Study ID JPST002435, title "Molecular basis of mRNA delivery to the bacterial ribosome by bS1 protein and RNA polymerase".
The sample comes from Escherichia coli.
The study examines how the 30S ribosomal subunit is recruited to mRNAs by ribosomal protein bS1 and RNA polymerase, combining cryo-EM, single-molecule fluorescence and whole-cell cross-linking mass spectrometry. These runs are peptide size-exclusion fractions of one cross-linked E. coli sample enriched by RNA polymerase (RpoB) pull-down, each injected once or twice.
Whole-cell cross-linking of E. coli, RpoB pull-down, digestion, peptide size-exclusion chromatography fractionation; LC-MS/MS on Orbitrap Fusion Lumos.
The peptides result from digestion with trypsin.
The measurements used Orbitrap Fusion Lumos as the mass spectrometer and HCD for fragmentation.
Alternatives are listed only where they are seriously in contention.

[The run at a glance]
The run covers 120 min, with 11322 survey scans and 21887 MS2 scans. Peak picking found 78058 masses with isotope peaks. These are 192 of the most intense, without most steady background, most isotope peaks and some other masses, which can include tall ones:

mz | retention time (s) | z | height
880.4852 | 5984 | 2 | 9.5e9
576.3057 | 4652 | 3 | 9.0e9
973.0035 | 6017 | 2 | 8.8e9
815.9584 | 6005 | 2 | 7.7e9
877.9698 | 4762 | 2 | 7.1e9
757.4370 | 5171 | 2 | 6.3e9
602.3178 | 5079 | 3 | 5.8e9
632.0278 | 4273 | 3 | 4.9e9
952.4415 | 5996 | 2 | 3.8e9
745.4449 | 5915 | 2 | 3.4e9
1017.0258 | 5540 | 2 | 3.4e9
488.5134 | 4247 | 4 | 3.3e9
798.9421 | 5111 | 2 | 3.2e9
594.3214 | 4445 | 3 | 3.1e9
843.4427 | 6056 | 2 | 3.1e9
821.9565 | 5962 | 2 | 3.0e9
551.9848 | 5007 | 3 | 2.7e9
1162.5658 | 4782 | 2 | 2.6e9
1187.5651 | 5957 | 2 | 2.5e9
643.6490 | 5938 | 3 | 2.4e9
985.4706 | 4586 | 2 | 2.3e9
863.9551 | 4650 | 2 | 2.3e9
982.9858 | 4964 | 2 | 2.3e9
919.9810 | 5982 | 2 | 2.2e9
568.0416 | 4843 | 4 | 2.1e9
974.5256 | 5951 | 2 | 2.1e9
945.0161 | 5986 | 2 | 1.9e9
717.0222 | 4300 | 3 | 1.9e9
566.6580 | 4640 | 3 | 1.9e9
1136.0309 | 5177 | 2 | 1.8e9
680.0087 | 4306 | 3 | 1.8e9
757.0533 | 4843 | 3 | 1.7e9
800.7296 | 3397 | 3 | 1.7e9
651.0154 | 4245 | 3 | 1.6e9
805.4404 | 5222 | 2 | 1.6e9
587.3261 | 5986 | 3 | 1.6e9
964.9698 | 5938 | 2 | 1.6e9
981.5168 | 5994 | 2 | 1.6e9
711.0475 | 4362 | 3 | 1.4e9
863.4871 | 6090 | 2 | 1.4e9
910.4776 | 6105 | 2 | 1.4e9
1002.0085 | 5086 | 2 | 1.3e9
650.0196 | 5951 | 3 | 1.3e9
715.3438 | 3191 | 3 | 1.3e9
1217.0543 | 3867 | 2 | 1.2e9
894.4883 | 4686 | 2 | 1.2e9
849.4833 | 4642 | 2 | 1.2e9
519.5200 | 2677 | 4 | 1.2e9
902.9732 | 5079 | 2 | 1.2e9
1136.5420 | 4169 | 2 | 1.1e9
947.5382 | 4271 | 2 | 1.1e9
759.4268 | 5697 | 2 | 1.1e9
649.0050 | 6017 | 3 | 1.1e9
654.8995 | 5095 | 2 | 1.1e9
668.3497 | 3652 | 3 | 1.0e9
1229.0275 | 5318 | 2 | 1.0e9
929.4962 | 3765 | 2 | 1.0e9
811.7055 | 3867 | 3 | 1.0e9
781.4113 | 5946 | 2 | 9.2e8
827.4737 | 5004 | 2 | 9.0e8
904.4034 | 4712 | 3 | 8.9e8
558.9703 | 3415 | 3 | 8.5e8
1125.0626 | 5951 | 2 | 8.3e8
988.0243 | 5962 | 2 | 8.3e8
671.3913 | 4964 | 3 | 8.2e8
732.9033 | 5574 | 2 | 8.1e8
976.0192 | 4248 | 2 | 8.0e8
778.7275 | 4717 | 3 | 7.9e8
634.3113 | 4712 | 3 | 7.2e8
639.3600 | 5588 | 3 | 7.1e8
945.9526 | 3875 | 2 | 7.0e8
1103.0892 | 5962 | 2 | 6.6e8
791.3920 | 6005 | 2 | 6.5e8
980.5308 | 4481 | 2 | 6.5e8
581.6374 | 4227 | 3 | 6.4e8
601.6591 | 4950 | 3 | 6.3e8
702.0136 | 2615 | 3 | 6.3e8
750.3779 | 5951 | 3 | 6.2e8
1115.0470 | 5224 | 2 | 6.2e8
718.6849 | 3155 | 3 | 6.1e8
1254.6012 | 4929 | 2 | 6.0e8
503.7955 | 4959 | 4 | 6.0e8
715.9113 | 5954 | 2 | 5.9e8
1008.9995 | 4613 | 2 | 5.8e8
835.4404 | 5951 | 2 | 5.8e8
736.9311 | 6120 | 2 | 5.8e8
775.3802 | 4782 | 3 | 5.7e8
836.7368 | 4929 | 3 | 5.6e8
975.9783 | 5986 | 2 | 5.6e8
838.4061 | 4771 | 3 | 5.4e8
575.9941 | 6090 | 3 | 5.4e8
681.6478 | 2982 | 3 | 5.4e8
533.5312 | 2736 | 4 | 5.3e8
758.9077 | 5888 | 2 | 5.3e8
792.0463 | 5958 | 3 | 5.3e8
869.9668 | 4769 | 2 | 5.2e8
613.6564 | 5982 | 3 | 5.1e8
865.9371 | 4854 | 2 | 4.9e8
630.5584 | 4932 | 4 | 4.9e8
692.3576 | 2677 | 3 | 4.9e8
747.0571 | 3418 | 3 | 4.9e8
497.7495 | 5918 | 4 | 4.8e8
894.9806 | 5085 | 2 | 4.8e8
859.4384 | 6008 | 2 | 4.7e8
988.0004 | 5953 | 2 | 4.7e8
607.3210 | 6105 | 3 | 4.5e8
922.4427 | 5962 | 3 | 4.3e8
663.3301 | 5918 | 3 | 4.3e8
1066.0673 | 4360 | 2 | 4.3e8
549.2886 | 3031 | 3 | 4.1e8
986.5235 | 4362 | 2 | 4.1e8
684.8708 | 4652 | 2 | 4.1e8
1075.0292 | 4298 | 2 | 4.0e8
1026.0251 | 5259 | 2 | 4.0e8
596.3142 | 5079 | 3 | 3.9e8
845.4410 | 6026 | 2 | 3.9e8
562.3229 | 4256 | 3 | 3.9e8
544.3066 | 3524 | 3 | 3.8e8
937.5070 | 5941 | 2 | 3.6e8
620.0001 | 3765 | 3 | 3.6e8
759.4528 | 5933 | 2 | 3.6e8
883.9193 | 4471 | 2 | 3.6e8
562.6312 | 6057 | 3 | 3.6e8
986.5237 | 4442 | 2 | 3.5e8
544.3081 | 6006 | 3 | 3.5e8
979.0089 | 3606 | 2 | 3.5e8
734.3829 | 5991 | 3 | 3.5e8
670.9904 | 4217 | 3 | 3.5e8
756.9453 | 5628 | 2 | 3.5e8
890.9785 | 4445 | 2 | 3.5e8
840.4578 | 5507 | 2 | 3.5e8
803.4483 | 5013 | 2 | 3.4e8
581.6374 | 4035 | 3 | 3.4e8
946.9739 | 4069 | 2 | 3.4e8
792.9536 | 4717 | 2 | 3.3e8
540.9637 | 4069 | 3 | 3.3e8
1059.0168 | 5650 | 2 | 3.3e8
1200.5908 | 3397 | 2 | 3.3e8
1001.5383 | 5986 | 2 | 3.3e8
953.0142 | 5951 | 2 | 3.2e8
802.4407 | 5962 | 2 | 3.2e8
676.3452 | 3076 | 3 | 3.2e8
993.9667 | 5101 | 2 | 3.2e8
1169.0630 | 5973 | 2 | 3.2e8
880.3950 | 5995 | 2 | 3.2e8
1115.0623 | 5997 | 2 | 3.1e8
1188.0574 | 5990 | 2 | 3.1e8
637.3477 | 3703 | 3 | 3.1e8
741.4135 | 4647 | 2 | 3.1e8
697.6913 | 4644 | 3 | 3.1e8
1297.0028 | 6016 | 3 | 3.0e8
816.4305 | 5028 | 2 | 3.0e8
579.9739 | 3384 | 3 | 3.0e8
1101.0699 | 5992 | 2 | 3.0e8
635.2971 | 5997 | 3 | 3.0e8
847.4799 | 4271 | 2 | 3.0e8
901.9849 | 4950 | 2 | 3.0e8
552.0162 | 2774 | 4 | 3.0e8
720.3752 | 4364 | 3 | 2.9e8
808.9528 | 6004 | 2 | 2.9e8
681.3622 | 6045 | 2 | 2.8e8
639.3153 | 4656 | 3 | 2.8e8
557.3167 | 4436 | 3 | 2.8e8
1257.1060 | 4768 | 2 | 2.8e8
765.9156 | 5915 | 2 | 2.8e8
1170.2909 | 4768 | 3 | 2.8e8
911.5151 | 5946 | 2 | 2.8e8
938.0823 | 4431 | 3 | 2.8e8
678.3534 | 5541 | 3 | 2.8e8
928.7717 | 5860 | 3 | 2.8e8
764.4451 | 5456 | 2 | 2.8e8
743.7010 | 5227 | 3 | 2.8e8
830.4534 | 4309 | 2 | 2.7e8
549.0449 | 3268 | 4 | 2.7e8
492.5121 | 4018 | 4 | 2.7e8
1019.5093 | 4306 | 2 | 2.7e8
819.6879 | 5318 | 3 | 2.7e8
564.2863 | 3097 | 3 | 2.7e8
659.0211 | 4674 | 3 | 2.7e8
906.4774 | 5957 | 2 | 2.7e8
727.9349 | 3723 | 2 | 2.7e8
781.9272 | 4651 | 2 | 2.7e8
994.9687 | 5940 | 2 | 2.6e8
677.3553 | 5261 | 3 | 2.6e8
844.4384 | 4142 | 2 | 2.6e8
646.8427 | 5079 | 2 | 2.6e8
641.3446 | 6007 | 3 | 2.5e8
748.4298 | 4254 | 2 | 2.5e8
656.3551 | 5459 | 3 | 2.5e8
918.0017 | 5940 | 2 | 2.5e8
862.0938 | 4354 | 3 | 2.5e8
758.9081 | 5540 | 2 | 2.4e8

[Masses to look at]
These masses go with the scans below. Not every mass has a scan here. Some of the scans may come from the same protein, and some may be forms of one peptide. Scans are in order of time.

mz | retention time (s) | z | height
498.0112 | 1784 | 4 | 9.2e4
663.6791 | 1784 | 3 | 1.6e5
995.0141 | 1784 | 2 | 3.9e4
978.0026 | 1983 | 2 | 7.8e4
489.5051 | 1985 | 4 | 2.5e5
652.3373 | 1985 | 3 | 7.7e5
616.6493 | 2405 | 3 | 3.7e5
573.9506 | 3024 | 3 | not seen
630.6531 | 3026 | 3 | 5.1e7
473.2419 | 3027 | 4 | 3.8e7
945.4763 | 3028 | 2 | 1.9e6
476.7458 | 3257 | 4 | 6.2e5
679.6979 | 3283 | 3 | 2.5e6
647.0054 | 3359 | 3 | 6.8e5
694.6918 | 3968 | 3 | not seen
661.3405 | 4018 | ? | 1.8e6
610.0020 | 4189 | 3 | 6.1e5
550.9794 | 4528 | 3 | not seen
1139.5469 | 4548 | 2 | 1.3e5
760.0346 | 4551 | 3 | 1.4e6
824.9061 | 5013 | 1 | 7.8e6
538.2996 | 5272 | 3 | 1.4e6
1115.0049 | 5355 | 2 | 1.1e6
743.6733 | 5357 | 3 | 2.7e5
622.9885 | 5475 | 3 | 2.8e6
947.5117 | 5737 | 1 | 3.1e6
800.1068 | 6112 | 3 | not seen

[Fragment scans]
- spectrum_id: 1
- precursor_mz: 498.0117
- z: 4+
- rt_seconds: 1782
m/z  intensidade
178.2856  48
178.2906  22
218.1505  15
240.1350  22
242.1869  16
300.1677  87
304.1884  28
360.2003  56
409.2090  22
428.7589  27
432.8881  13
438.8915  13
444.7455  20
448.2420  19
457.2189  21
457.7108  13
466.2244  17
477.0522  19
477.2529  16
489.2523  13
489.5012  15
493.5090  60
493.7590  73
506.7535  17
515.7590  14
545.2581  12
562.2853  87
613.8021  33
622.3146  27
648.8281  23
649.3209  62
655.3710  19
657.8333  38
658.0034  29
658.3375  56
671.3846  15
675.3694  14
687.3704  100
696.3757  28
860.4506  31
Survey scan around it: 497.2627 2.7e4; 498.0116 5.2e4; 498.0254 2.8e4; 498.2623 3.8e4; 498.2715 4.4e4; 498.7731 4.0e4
Ion assignments: {"y2": 218.15, "y4": 448.24, "y5": 562.29, "y6": 675.37, "y8": 860.45, "b8++": 466.22, "b9++": 515.76, "b11++": 622.31, "b12++": 657.83, "b12+++": 438.89, "y5-NH3": 545.26, "y6-NH3": 658.34, "b8-H2O++": 457.22, "b8-NH3++": 457.71, "b9-H2O++": 506.75, "b11-NH3++": 613.80, "b12-H2O++": 648.83, "b12-NH3++": 649.32, "precursor-H2O++++": 493.51, "precursor-NH3++++": 493.76}
Sequences that fit:
- QVTQHAEHVVNALNTEAK (90%)

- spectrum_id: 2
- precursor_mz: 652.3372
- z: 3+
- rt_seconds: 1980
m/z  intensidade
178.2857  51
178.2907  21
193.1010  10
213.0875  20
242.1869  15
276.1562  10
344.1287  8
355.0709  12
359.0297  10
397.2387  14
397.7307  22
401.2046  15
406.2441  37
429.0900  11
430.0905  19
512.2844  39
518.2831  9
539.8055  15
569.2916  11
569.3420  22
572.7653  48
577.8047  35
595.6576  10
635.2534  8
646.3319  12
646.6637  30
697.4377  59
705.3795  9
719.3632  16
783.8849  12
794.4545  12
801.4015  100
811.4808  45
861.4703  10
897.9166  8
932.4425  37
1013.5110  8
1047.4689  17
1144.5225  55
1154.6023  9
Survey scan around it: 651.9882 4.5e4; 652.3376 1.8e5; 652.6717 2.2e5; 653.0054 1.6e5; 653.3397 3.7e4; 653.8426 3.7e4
Ion assignments: {"y2": 276.16, "y4": 518.28, "y7": 801.40, "y7++": 401.20, "y8": 932.44, "y9": 1047.47, "y10": 1144.52, "y10++": 572.77, "b5": 569.34, "b6": 697.44, "b7": 811.48, "b7++": 406.24, "b9++": 512.28, "b10": 1154.60, "b10++": 577.80, "b13++": 719.36, "b14++": 783.88, "b7-NH3": 794.45, "b7-H2O++": 397.24, "b7-NH3++": 397.73, "b10-NH3++": 569.29, "precursor-H2O+++": 646.33, "precursor-NH3+++": 646.66, "int PD": 213.09, "int PDM": 344.13}
Sequences that fit:
- RLVAEKNPDMPADELEK (99%)

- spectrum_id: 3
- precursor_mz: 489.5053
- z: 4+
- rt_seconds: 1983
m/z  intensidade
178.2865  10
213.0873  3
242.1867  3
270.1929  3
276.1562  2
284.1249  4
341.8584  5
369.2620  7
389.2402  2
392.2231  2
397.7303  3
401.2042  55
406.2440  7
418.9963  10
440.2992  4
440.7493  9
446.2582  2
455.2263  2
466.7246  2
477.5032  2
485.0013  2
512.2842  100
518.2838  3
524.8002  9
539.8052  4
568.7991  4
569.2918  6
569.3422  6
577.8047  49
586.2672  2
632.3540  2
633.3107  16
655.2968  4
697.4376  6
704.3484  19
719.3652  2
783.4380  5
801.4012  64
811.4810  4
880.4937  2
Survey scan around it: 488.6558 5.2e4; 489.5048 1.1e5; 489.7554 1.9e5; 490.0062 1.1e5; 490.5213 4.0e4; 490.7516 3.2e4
The same neutral mass as scan 2, in a different charge state and at about the same time. Recurring here: that scan's b7++, b9++, b10++, b13++, y2, y4, y7 and y7++.
Ion assignments: {"y2": 276.16, "y3": 389.24, "y4": 518.28, "y5": 633.31, "y6": 704.35, "y7": 801.40, "y7++": 401.20, "y8++": 466.72, "b2": 270.19, "b3": 369.26, "b4": 440.30, "b5": 569.34, "b6": 697.44, "b7": 811.48, "b7++": 406.24, "b9++": 512.28, "b9+++": 341.86, "b10++": 577.80, "b13++": 719.37, "b7-NH3++": 397.73, "b8-NH3++": 446.26, "b10-H2O++": 568.80, "b10-NH3++": 569.29, "precursor-H2O++++": 485.00, "int PD": 213.09, "int PAD": 284.12, "int KNPD": 455.23, "int PADELE": 655.30}
Sequences that fit:
- RLVAEKNPDMPADELEK (99%)

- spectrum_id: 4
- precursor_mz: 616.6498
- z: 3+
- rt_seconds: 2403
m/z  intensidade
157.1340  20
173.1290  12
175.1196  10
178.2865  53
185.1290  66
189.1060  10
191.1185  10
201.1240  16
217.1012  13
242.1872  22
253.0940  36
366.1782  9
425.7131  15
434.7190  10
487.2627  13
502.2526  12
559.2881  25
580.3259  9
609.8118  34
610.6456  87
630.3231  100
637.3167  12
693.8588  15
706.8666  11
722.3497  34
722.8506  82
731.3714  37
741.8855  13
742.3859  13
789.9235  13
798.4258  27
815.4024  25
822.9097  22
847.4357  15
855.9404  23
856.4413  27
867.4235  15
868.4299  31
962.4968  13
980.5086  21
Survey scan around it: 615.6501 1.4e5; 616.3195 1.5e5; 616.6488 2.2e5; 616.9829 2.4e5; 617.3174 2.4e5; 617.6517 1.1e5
Ion assignments: {"y1": 175.12, "y6": 630.32, "y7": 731.37, "y8": 868.43, "y8++": 434.72, "y14++": 741.89, "y15++": 798.43, "y16++": 855.94, "b2": 253.09, "b3": 366.18, "b8": 867.42, "b9": 980.51, "b10++": 559.29, "b11++": 609.81, "b13++": 693.86, "y8-H2O++": 425.71, "b9-H2O": 962.50, "precursor-H2O+++": 610.65, "y14++ isotope": 742.39, "y16++ isotope": 856.44}
Sequences that fit:
- HDLGLTETLHTPAGTER (99%)

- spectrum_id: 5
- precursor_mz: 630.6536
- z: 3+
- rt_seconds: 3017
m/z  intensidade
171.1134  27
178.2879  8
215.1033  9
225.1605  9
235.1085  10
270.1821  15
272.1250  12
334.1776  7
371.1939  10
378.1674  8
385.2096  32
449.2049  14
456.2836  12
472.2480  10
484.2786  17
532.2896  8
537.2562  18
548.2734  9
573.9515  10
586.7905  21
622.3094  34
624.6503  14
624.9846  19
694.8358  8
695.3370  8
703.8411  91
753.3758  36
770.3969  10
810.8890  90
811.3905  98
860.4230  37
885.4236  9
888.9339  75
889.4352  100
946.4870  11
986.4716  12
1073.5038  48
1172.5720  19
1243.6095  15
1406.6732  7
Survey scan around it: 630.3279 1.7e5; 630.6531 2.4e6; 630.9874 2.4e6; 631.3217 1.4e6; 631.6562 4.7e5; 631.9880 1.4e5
Ion assignments: {"y4": 532.29, "y6": 770.40, "y7": 885.42, "y8": 986.47, "y9": 1073.50, "y9++": 537.26, "y10": 1172.57, "y10++": 586.79, "y11": 1243.61, "y11++": 622.31, "y12": 1406.67, "y12++": 703.84, "y14++": 810.89, "y15++": 860.42, "y15+++": 573.95, "y16++": 888.93, "b2": 171.11, "b3": 270.18, "b4": 385.21, "b5": 484.28, "b14++": 753.38, "y12-H2O++": 694.84, "a5": 456.28, "precursor-H2O+++": 624.65, "int VD": 215.10, "int YA": 235.11, "int GVD": 272.13, "int VYA": 334.18, "int GVDV": 371.19, "int DVY": 378.17, "int DVYA": 449.20, "precursor-H2O+++ isotope": 624.98, "y12-H2O++ isotope": 695.34, "y14++ isotope": 811.39, "y16++ isotope": 889.44}
Sequences that fit:
- LGVDVYAVSTDTHFTHK (99%)

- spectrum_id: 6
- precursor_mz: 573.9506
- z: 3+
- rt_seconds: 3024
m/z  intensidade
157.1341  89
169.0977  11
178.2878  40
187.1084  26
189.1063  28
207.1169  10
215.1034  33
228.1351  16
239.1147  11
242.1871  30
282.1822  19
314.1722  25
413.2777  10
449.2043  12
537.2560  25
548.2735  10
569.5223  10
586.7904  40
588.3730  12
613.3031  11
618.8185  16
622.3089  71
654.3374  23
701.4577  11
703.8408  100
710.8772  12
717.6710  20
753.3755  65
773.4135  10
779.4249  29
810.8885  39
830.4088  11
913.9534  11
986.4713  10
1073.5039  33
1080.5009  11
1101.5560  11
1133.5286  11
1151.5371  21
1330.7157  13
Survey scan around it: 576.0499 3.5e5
Compared with scan 5, the neutral mass is about 170.11 Da lighter. Recurring here: that scan's y8, y9, y9++, y10++, y11++, y12++ and y14++. Shifted by that mass: scan 5's b4 to 215.10 (b2 here), b5 to 314.17 (b3 here).
Ion assignments: {"y8": 986.47, "y9": 1073.50, "y9++": 537.26, "y10++": 586.79, "y11++": 622.31, "y12++": 703.84, "y13++": 753.38, "y14++": 810.89, "b2": 215.10, "b3": 314.17, "b5": 548.27, "y11-H2O++": 613.30, "a2": 187.11, "int TH": 239.11, "int DVYA": 449.20}
Sequences that fit:
- VDVYAVSTDTHFTHK (99%)

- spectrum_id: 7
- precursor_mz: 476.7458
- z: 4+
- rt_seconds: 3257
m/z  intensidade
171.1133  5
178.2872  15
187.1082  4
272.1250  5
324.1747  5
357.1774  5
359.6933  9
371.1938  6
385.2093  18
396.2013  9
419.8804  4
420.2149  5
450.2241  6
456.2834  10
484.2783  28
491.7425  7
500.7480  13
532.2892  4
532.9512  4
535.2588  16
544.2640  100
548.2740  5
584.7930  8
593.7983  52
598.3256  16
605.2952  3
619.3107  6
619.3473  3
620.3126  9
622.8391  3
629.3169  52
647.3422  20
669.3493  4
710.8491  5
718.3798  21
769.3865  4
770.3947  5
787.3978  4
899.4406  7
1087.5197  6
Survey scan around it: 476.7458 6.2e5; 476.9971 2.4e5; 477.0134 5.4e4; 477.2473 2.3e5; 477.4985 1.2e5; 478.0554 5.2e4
Ion assignments: none
Sequences that fit: unknown

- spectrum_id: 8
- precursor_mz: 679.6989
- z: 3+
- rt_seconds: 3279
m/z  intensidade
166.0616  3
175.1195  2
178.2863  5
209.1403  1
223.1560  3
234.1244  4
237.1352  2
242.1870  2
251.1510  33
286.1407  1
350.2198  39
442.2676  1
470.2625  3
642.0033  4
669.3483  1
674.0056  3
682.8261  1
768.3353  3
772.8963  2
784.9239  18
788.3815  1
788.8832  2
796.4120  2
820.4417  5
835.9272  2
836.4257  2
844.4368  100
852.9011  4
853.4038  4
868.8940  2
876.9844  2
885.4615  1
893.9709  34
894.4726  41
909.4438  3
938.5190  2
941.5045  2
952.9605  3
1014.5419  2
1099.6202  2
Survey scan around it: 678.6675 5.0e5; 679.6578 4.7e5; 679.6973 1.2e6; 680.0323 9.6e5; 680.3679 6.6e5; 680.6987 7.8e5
Ion assignments: {"y1": 175.12, "y12++": 682.83, "y15++": 844.44, "y16++": 893.97, "y17+++": 642.00, "b2": 251.15, "b3": 350.22, "y15-NH3++": 835.93, "y16-NH3++": 885.46, "a2": 223.16, "int HV-CO": 209.14, "int HV": 237.14, "y15-NH3++ isotope": 836.43, "y16++ isotope": 894.47}
Sequences that fit:
- LHVPLIC(cam)ITGRPESSMAR (60%)

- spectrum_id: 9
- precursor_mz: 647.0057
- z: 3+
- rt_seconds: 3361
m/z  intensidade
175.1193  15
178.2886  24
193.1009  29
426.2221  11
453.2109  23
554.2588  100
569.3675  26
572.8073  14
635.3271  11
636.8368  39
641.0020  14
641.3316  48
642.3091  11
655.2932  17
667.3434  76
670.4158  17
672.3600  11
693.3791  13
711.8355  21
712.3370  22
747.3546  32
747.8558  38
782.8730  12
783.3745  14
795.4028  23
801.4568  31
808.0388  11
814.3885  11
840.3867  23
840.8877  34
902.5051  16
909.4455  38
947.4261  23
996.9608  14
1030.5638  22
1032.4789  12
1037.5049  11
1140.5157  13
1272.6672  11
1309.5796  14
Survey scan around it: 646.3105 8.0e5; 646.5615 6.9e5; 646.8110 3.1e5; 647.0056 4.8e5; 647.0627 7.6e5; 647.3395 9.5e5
Ion assignments: {"y1": 175.12, "y3": 453.21, "y4": 554.26, "y5": 667.34, "y6": 795.40, "y7": 909.45, "y8": 1037.50, "b5": 569.37, "b6": 670.42, "b7": 801.46, "b8": 902.51, "b9": 1030.56, "b10++": 572.81, "b11": 1272.67, "b11++": 636.84, "b12++": 693.38, "precursor-H2O+++": 641.00, "precursor-NH3+++": 641.33}
Sequences that fit:
- KLVDITMTQNQITYDR (99%)

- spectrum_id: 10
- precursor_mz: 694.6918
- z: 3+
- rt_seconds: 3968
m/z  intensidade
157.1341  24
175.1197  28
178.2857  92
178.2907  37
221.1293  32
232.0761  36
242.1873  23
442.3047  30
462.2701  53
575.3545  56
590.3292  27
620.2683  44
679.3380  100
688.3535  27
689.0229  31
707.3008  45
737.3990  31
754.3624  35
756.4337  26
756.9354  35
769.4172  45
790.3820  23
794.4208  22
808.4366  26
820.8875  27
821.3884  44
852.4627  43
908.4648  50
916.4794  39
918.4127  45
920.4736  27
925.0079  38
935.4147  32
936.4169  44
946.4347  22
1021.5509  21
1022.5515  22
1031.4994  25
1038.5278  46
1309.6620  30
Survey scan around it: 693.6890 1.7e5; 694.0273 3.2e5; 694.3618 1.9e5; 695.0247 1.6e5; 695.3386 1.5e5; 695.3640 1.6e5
Ion assignments: {"y1": 175.12, "y4": 462.27, "y5": 575.35, "y7": 852.46, "y9": 1038.53, "y14++": 820.89, "b4": 442.30, "b7": 769.42, "b8": 916.48, "b13++": 754.36, "precursor-NH3+++": 689.02, "y14++ isotope": 821.39}
Sequences that fit:
- KVLTPDDFQGENYISLSR (90%)

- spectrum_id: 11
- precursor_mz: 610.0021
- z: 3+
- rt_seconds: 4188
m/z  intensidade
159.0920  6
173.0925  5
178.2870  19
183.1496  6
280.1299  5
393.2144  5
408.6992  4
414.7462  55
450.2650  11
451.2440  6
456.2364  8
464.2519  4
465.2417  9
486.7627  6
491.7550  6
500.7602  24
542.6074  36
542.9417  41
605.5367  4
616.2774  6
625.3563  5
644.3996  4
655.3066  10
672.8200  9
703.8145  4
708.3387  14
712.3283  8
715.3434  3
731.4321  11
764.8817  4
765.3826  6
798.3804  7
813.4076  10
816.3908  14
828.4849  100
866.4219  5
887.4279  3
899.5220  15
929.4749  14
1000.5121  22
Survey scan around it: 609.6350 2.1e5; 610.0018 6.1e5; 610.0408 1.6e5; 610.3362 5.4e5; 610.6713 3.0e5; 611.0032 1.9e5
Ion assignments: {"y6": 644.40, "y7": 731.43, "y8": 828.48, "y8++": 414.75, "y9": 899.52, "y9++": 450.27, "b6": 715.34, "b7": 816.39, "b7++": 408.70, "b8": 929.47, "b8++": 465.24, "b9": 1000.51, "b9++": 500.76, "b7-H2O": 798.38, "b8-H2O++": 456.24, "b9-H2O++": 491.76, "int AT": 173.09, "int PSLDLV": 625.36, "imm. W": 159.09}
Sequences that fit:
- WKE(me)GEATLAPSLDLVGK (20%)
- WKEGE(me)ATLAPSLDLVGK (15%)
Positional isomers that this scan does not fully resolve.

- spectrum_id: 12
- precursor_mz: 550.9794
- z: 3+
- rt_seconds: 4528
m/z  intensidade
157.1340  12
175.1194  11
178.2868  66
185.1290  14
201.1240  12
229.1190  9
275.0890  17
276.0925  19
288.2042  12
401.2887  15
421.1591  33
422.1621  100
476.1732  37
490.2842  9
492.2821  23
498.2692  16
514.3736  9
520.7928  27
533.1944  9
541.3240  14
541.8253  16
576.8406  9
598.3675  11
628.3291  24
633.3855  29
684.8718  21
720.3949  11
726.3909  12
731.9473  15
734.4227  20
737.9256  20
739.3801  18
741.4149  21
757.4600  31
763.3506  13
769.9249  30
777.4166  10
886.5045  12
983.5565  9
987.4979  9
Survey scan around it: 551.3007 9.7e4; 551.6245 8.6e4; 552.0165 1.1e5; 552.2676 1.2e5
Ion assignments: {"y1": 175.12, "y2": 288.20, "y3": 401.29, "y4": 514.37, "y7": 757.46, "y8": 886.50, "y9": 983.56, "y9++": 492.28, "y10++": 520.79, "b5": 498.27}
Sequences that fit:
- NALQALGPEGGEIILR (99%)

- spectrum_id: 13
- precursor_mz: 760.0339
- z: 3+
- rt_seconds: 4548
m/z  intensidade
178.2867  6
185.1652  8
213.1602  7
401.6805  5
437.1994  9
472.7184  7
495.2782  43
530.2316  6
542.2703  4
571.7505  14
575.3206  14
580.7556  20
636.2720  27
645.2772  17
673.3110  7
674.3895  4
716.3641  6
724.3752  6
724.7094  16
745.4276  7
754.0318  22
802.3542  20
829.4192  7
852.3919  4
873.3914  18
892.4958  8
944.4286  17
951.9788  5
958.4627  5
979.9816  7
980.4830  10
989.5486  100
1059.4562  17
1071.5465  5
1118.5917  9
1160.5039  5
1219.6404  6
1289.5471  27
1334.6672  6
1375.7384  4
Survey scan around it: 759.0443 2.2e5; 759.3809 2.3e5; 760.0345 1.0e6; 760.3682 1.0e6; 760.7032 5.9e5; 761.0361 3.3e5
Ion assignments: {"y4": 575.32, "y5": 674.39, "y6": 745.43, "y7": 892.50, "y8": 989.55, "y8++": 495.28, "y9": 1118.59, "y10": 1219.64, "y11": 1334.67, "b4": 542.27, "b5": 673.31, "b6": 802.35, "b6++": 401.68, "b7": 873.39, "b7++": 437.20, "b8": 944.43, "b8++": 472.72, "b9": 1059.46, "b9++": 530.23, "b10": 1160.50, "b10++": 580.76, "b11": 1289.55, "b11++": 645.28, "b15++": 852.39, "b10-H2O++": 571.75, "b11-H2O++": 636.27, "precursor-H2O+++": 754.03}
Sequences that fit:
- RQQEMEAADTEPFAVWLEK (99%)

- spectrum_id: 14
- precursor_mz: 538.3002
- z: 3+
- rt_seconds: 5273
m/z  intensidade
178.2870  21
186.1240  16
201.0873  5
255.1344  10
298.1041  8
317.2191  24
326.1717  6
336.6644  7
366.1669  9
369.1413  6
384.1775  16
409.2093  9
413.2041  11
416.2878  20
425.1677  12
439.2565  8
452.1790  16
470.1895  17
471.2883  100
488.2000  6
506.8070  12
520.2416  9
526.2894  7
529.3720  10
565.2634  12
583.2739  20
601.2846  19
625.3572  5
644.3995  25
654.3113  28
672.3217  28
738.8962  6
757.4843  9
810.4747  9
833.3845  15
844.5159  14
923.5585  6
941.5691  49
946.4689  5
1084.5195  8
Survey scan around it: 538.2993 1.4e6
Ion assignments: {"y3": 317.22, "y4": 416.29, "y5": 529.37, "y6": 644.40, "y7": 757.48, "y8": 844.52, "y9": 941.57, "y9++": 471.29, "y10++": 506.81, "b5": 488.20, "b6": 601.28, "b7": 672.32, "b11": 1084.52, "y9-H2O": 923.56, "b3-H2O": 298.10, "b4-H2O": 369.14, "b5-H2O": 470.19, "b6-H2O": 583.27, "b7-H2O": 654.31, "int GK": 186.12, "int EA": 201.09, "int PSLD": 413.20, "int PSLDL": 526.29, "int PSLDLV": 625.36}
Sequences that fit:
- EGEATLAPSLDLVGKI (99%)

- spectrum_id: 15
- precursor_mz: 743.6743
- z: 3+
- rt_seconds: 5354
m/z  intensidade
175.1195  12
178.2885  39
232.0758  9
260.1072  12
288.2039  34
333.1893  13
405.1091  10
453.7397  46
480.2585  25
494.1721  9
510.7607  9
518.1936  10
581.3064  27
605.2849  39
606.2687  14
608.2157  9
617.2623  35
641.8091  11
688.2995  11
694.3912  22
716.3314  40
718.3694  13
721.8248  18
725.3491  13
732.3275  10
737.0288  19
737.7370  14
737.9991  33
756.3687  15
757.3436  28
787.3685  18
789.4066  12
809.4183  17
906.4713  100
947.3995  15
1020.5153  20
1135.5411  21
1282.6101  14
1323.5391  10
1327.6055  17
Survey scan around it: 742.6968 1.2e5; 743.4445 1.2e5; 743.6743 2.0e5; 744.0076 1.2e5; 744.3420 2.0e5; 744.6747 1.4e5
Ion assignments: {"y1": 175.12, "y3": 333.19, "y4": 480.26, "y5": 581.31, "y6": 694.39, "y7": 809.42, "y8": 906.47, "y8++": 453.74, "y9": 1020.52, "y9++": 510.76, "y10": 1135.54, "y11": 1282.61, "y11++": 641.81, "y12++": 721.82, "y13++": 757.34, "b2": 260.11, "b5": 617.26, "b6": 716.33, "b7": 787.37, "b8": 947.40, "b11": 1323.54, "precursor-NH3+++": 738.00, "int AC(cam)": 232.08, "int C(cam)DE": 405.11, "int AC(cam)FD": 494.17, "int C(cam)DEL": 518.19}
Sequences that fit:
- VC(cam)DELVAC(cam)FDNPDLTFSAR (99%)
Likely co-fragmented peptide: GDVLADGPSTDLGELALGQNMR/3 at m/z 743.70, with y5 605.28, y6 718.37, b8 725.35, y7 789.41, b14 1327.61

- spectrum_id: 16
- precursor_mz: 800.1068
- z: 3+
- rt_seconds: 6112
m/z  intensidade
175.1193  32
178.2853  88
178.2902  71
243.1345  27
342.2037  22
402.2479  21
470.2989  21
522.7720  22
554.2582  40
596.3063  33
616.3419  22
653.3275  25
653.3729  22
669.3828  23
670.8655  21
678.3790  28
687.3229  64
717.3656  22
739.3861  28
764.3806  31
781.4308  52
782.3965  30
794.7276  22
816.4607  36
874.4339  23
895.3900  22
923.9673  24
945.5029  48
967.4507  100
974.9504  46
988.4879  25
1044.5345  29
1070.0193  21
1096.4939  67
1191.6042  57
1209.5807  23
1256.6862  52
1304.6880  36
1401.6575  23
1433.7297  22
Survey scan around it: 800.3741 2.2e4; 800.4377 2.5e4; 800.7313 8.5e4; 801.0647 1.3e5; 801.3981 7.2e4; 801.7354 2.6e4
Ion assignments: {"y1": 175.12, "y4": 402.25, "y6": 616.34, "y8": 816.46, "y9": 945.50}
Sequences that fit:
- ATFVVDPQGIIQAIEVTAE(me)GIGR (40%)

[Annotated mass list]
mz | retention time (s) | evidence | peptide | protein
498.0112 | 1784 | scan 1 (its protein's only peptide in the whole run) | QVTQHAEHVVNALNTEAK | araA (rests on one peptide)
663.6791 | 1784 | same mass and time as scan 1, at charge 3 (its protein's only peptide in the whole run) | QVTQHAEHVVNALNTEAK | araA (rests on one peptide)
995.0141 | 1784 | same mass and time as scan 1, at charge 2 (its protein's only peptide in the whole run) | QVTQHAEHVVNALNTEAK | araA (rests on one peptide)
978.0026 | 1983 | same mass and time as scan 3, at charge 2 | RLVAEKNPDMPADELEK | argS
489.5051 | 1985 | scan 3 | RLVAEKNPDMPADELEK | argS
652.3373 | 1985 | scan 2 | RLVAEKNPDMPADELEK | argS
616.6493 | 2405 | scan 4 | HDLGLTETLHTPAGTER | lysR
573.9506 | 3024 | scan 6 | VDVYAVSTDTHFTHK | ahpC
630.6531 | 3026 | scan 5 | LGVDVYAVSTDTHFTHK | ahpC
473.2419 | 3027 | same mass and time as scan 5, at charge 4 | LGVDVYAVSTDTHFTHK | ahpC
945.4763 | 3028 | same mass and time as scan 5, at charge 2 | LGVDVYAVSTDTHFTHK | ahpC
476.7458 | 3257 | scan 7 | unknown | -
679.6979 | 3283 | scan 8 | LHVPLIC(cam)ITGRPESSMAR (uncertain) | kdsD, if the peptide is right
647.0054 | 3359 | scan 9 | KLVDITMTQNQITYDR | argS
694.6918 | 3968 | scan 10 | KVLTPDDFQGENYISLSR | lysR
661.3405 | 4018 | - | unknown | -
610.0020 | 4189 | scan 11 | WKE(me)GEATLAPSLDLVGK (only a guess) | ahpC, if the peptide is right
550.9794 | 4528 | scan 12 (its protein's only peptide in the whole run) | NALQALGPEGGEIILR | glnL (rests on one peptide)
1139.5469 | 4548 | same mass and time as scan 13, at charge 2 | RQQEMEAADTEPFAVWLEK | gshA
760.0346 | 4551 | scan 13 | RQQEMEAADTEPFAVWLEK | gshA
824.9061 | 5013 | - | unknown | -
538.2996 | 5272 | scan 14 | EGEATLAPSLDLVGKI | ahpC
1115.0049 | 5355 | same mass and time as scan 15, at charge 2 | VC(cam)DELVAC(cam)FDNPDLTFSAR | gshA
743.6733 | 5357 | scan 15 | VC(cam)DELVAC(cam)FDNPDLTFSAR | gshA
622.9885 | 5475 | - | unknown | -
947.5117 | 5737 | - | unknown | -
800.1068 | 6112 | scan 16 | ATFVVDPQGIIQAIEVTAE(me)GIGR (only a guess) | ahpC, if the peptide is right

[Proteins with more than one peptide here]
- Scans 2, 3 and 9: 2 peptides of Arginine--tRNA ligase (argS, Q8XCH2). These scans cover residues 230-245 and 403-419 of its 577 residues.
- Scans 4 and 10: 2 peptides of Transcriptional activator protein LysR (lysR, P03030). These scans cover residues 144-160 and 182-199 of its 311 residues.
- Scans 5, 6 and 14: 3 peptides of Alkyl hydroperoxide reductase C (ahpC, P0AE10). These scans cover residues 64-80 and 172-187 of its 187 residues. Scans 11 and 16 may belong here too.
- Scans 13 and 15: 2 peptides of Glutamate--cysteine ligase (gshA, Q8X900). These scans cover residues 432-450 and 498-516 of its 518 residues.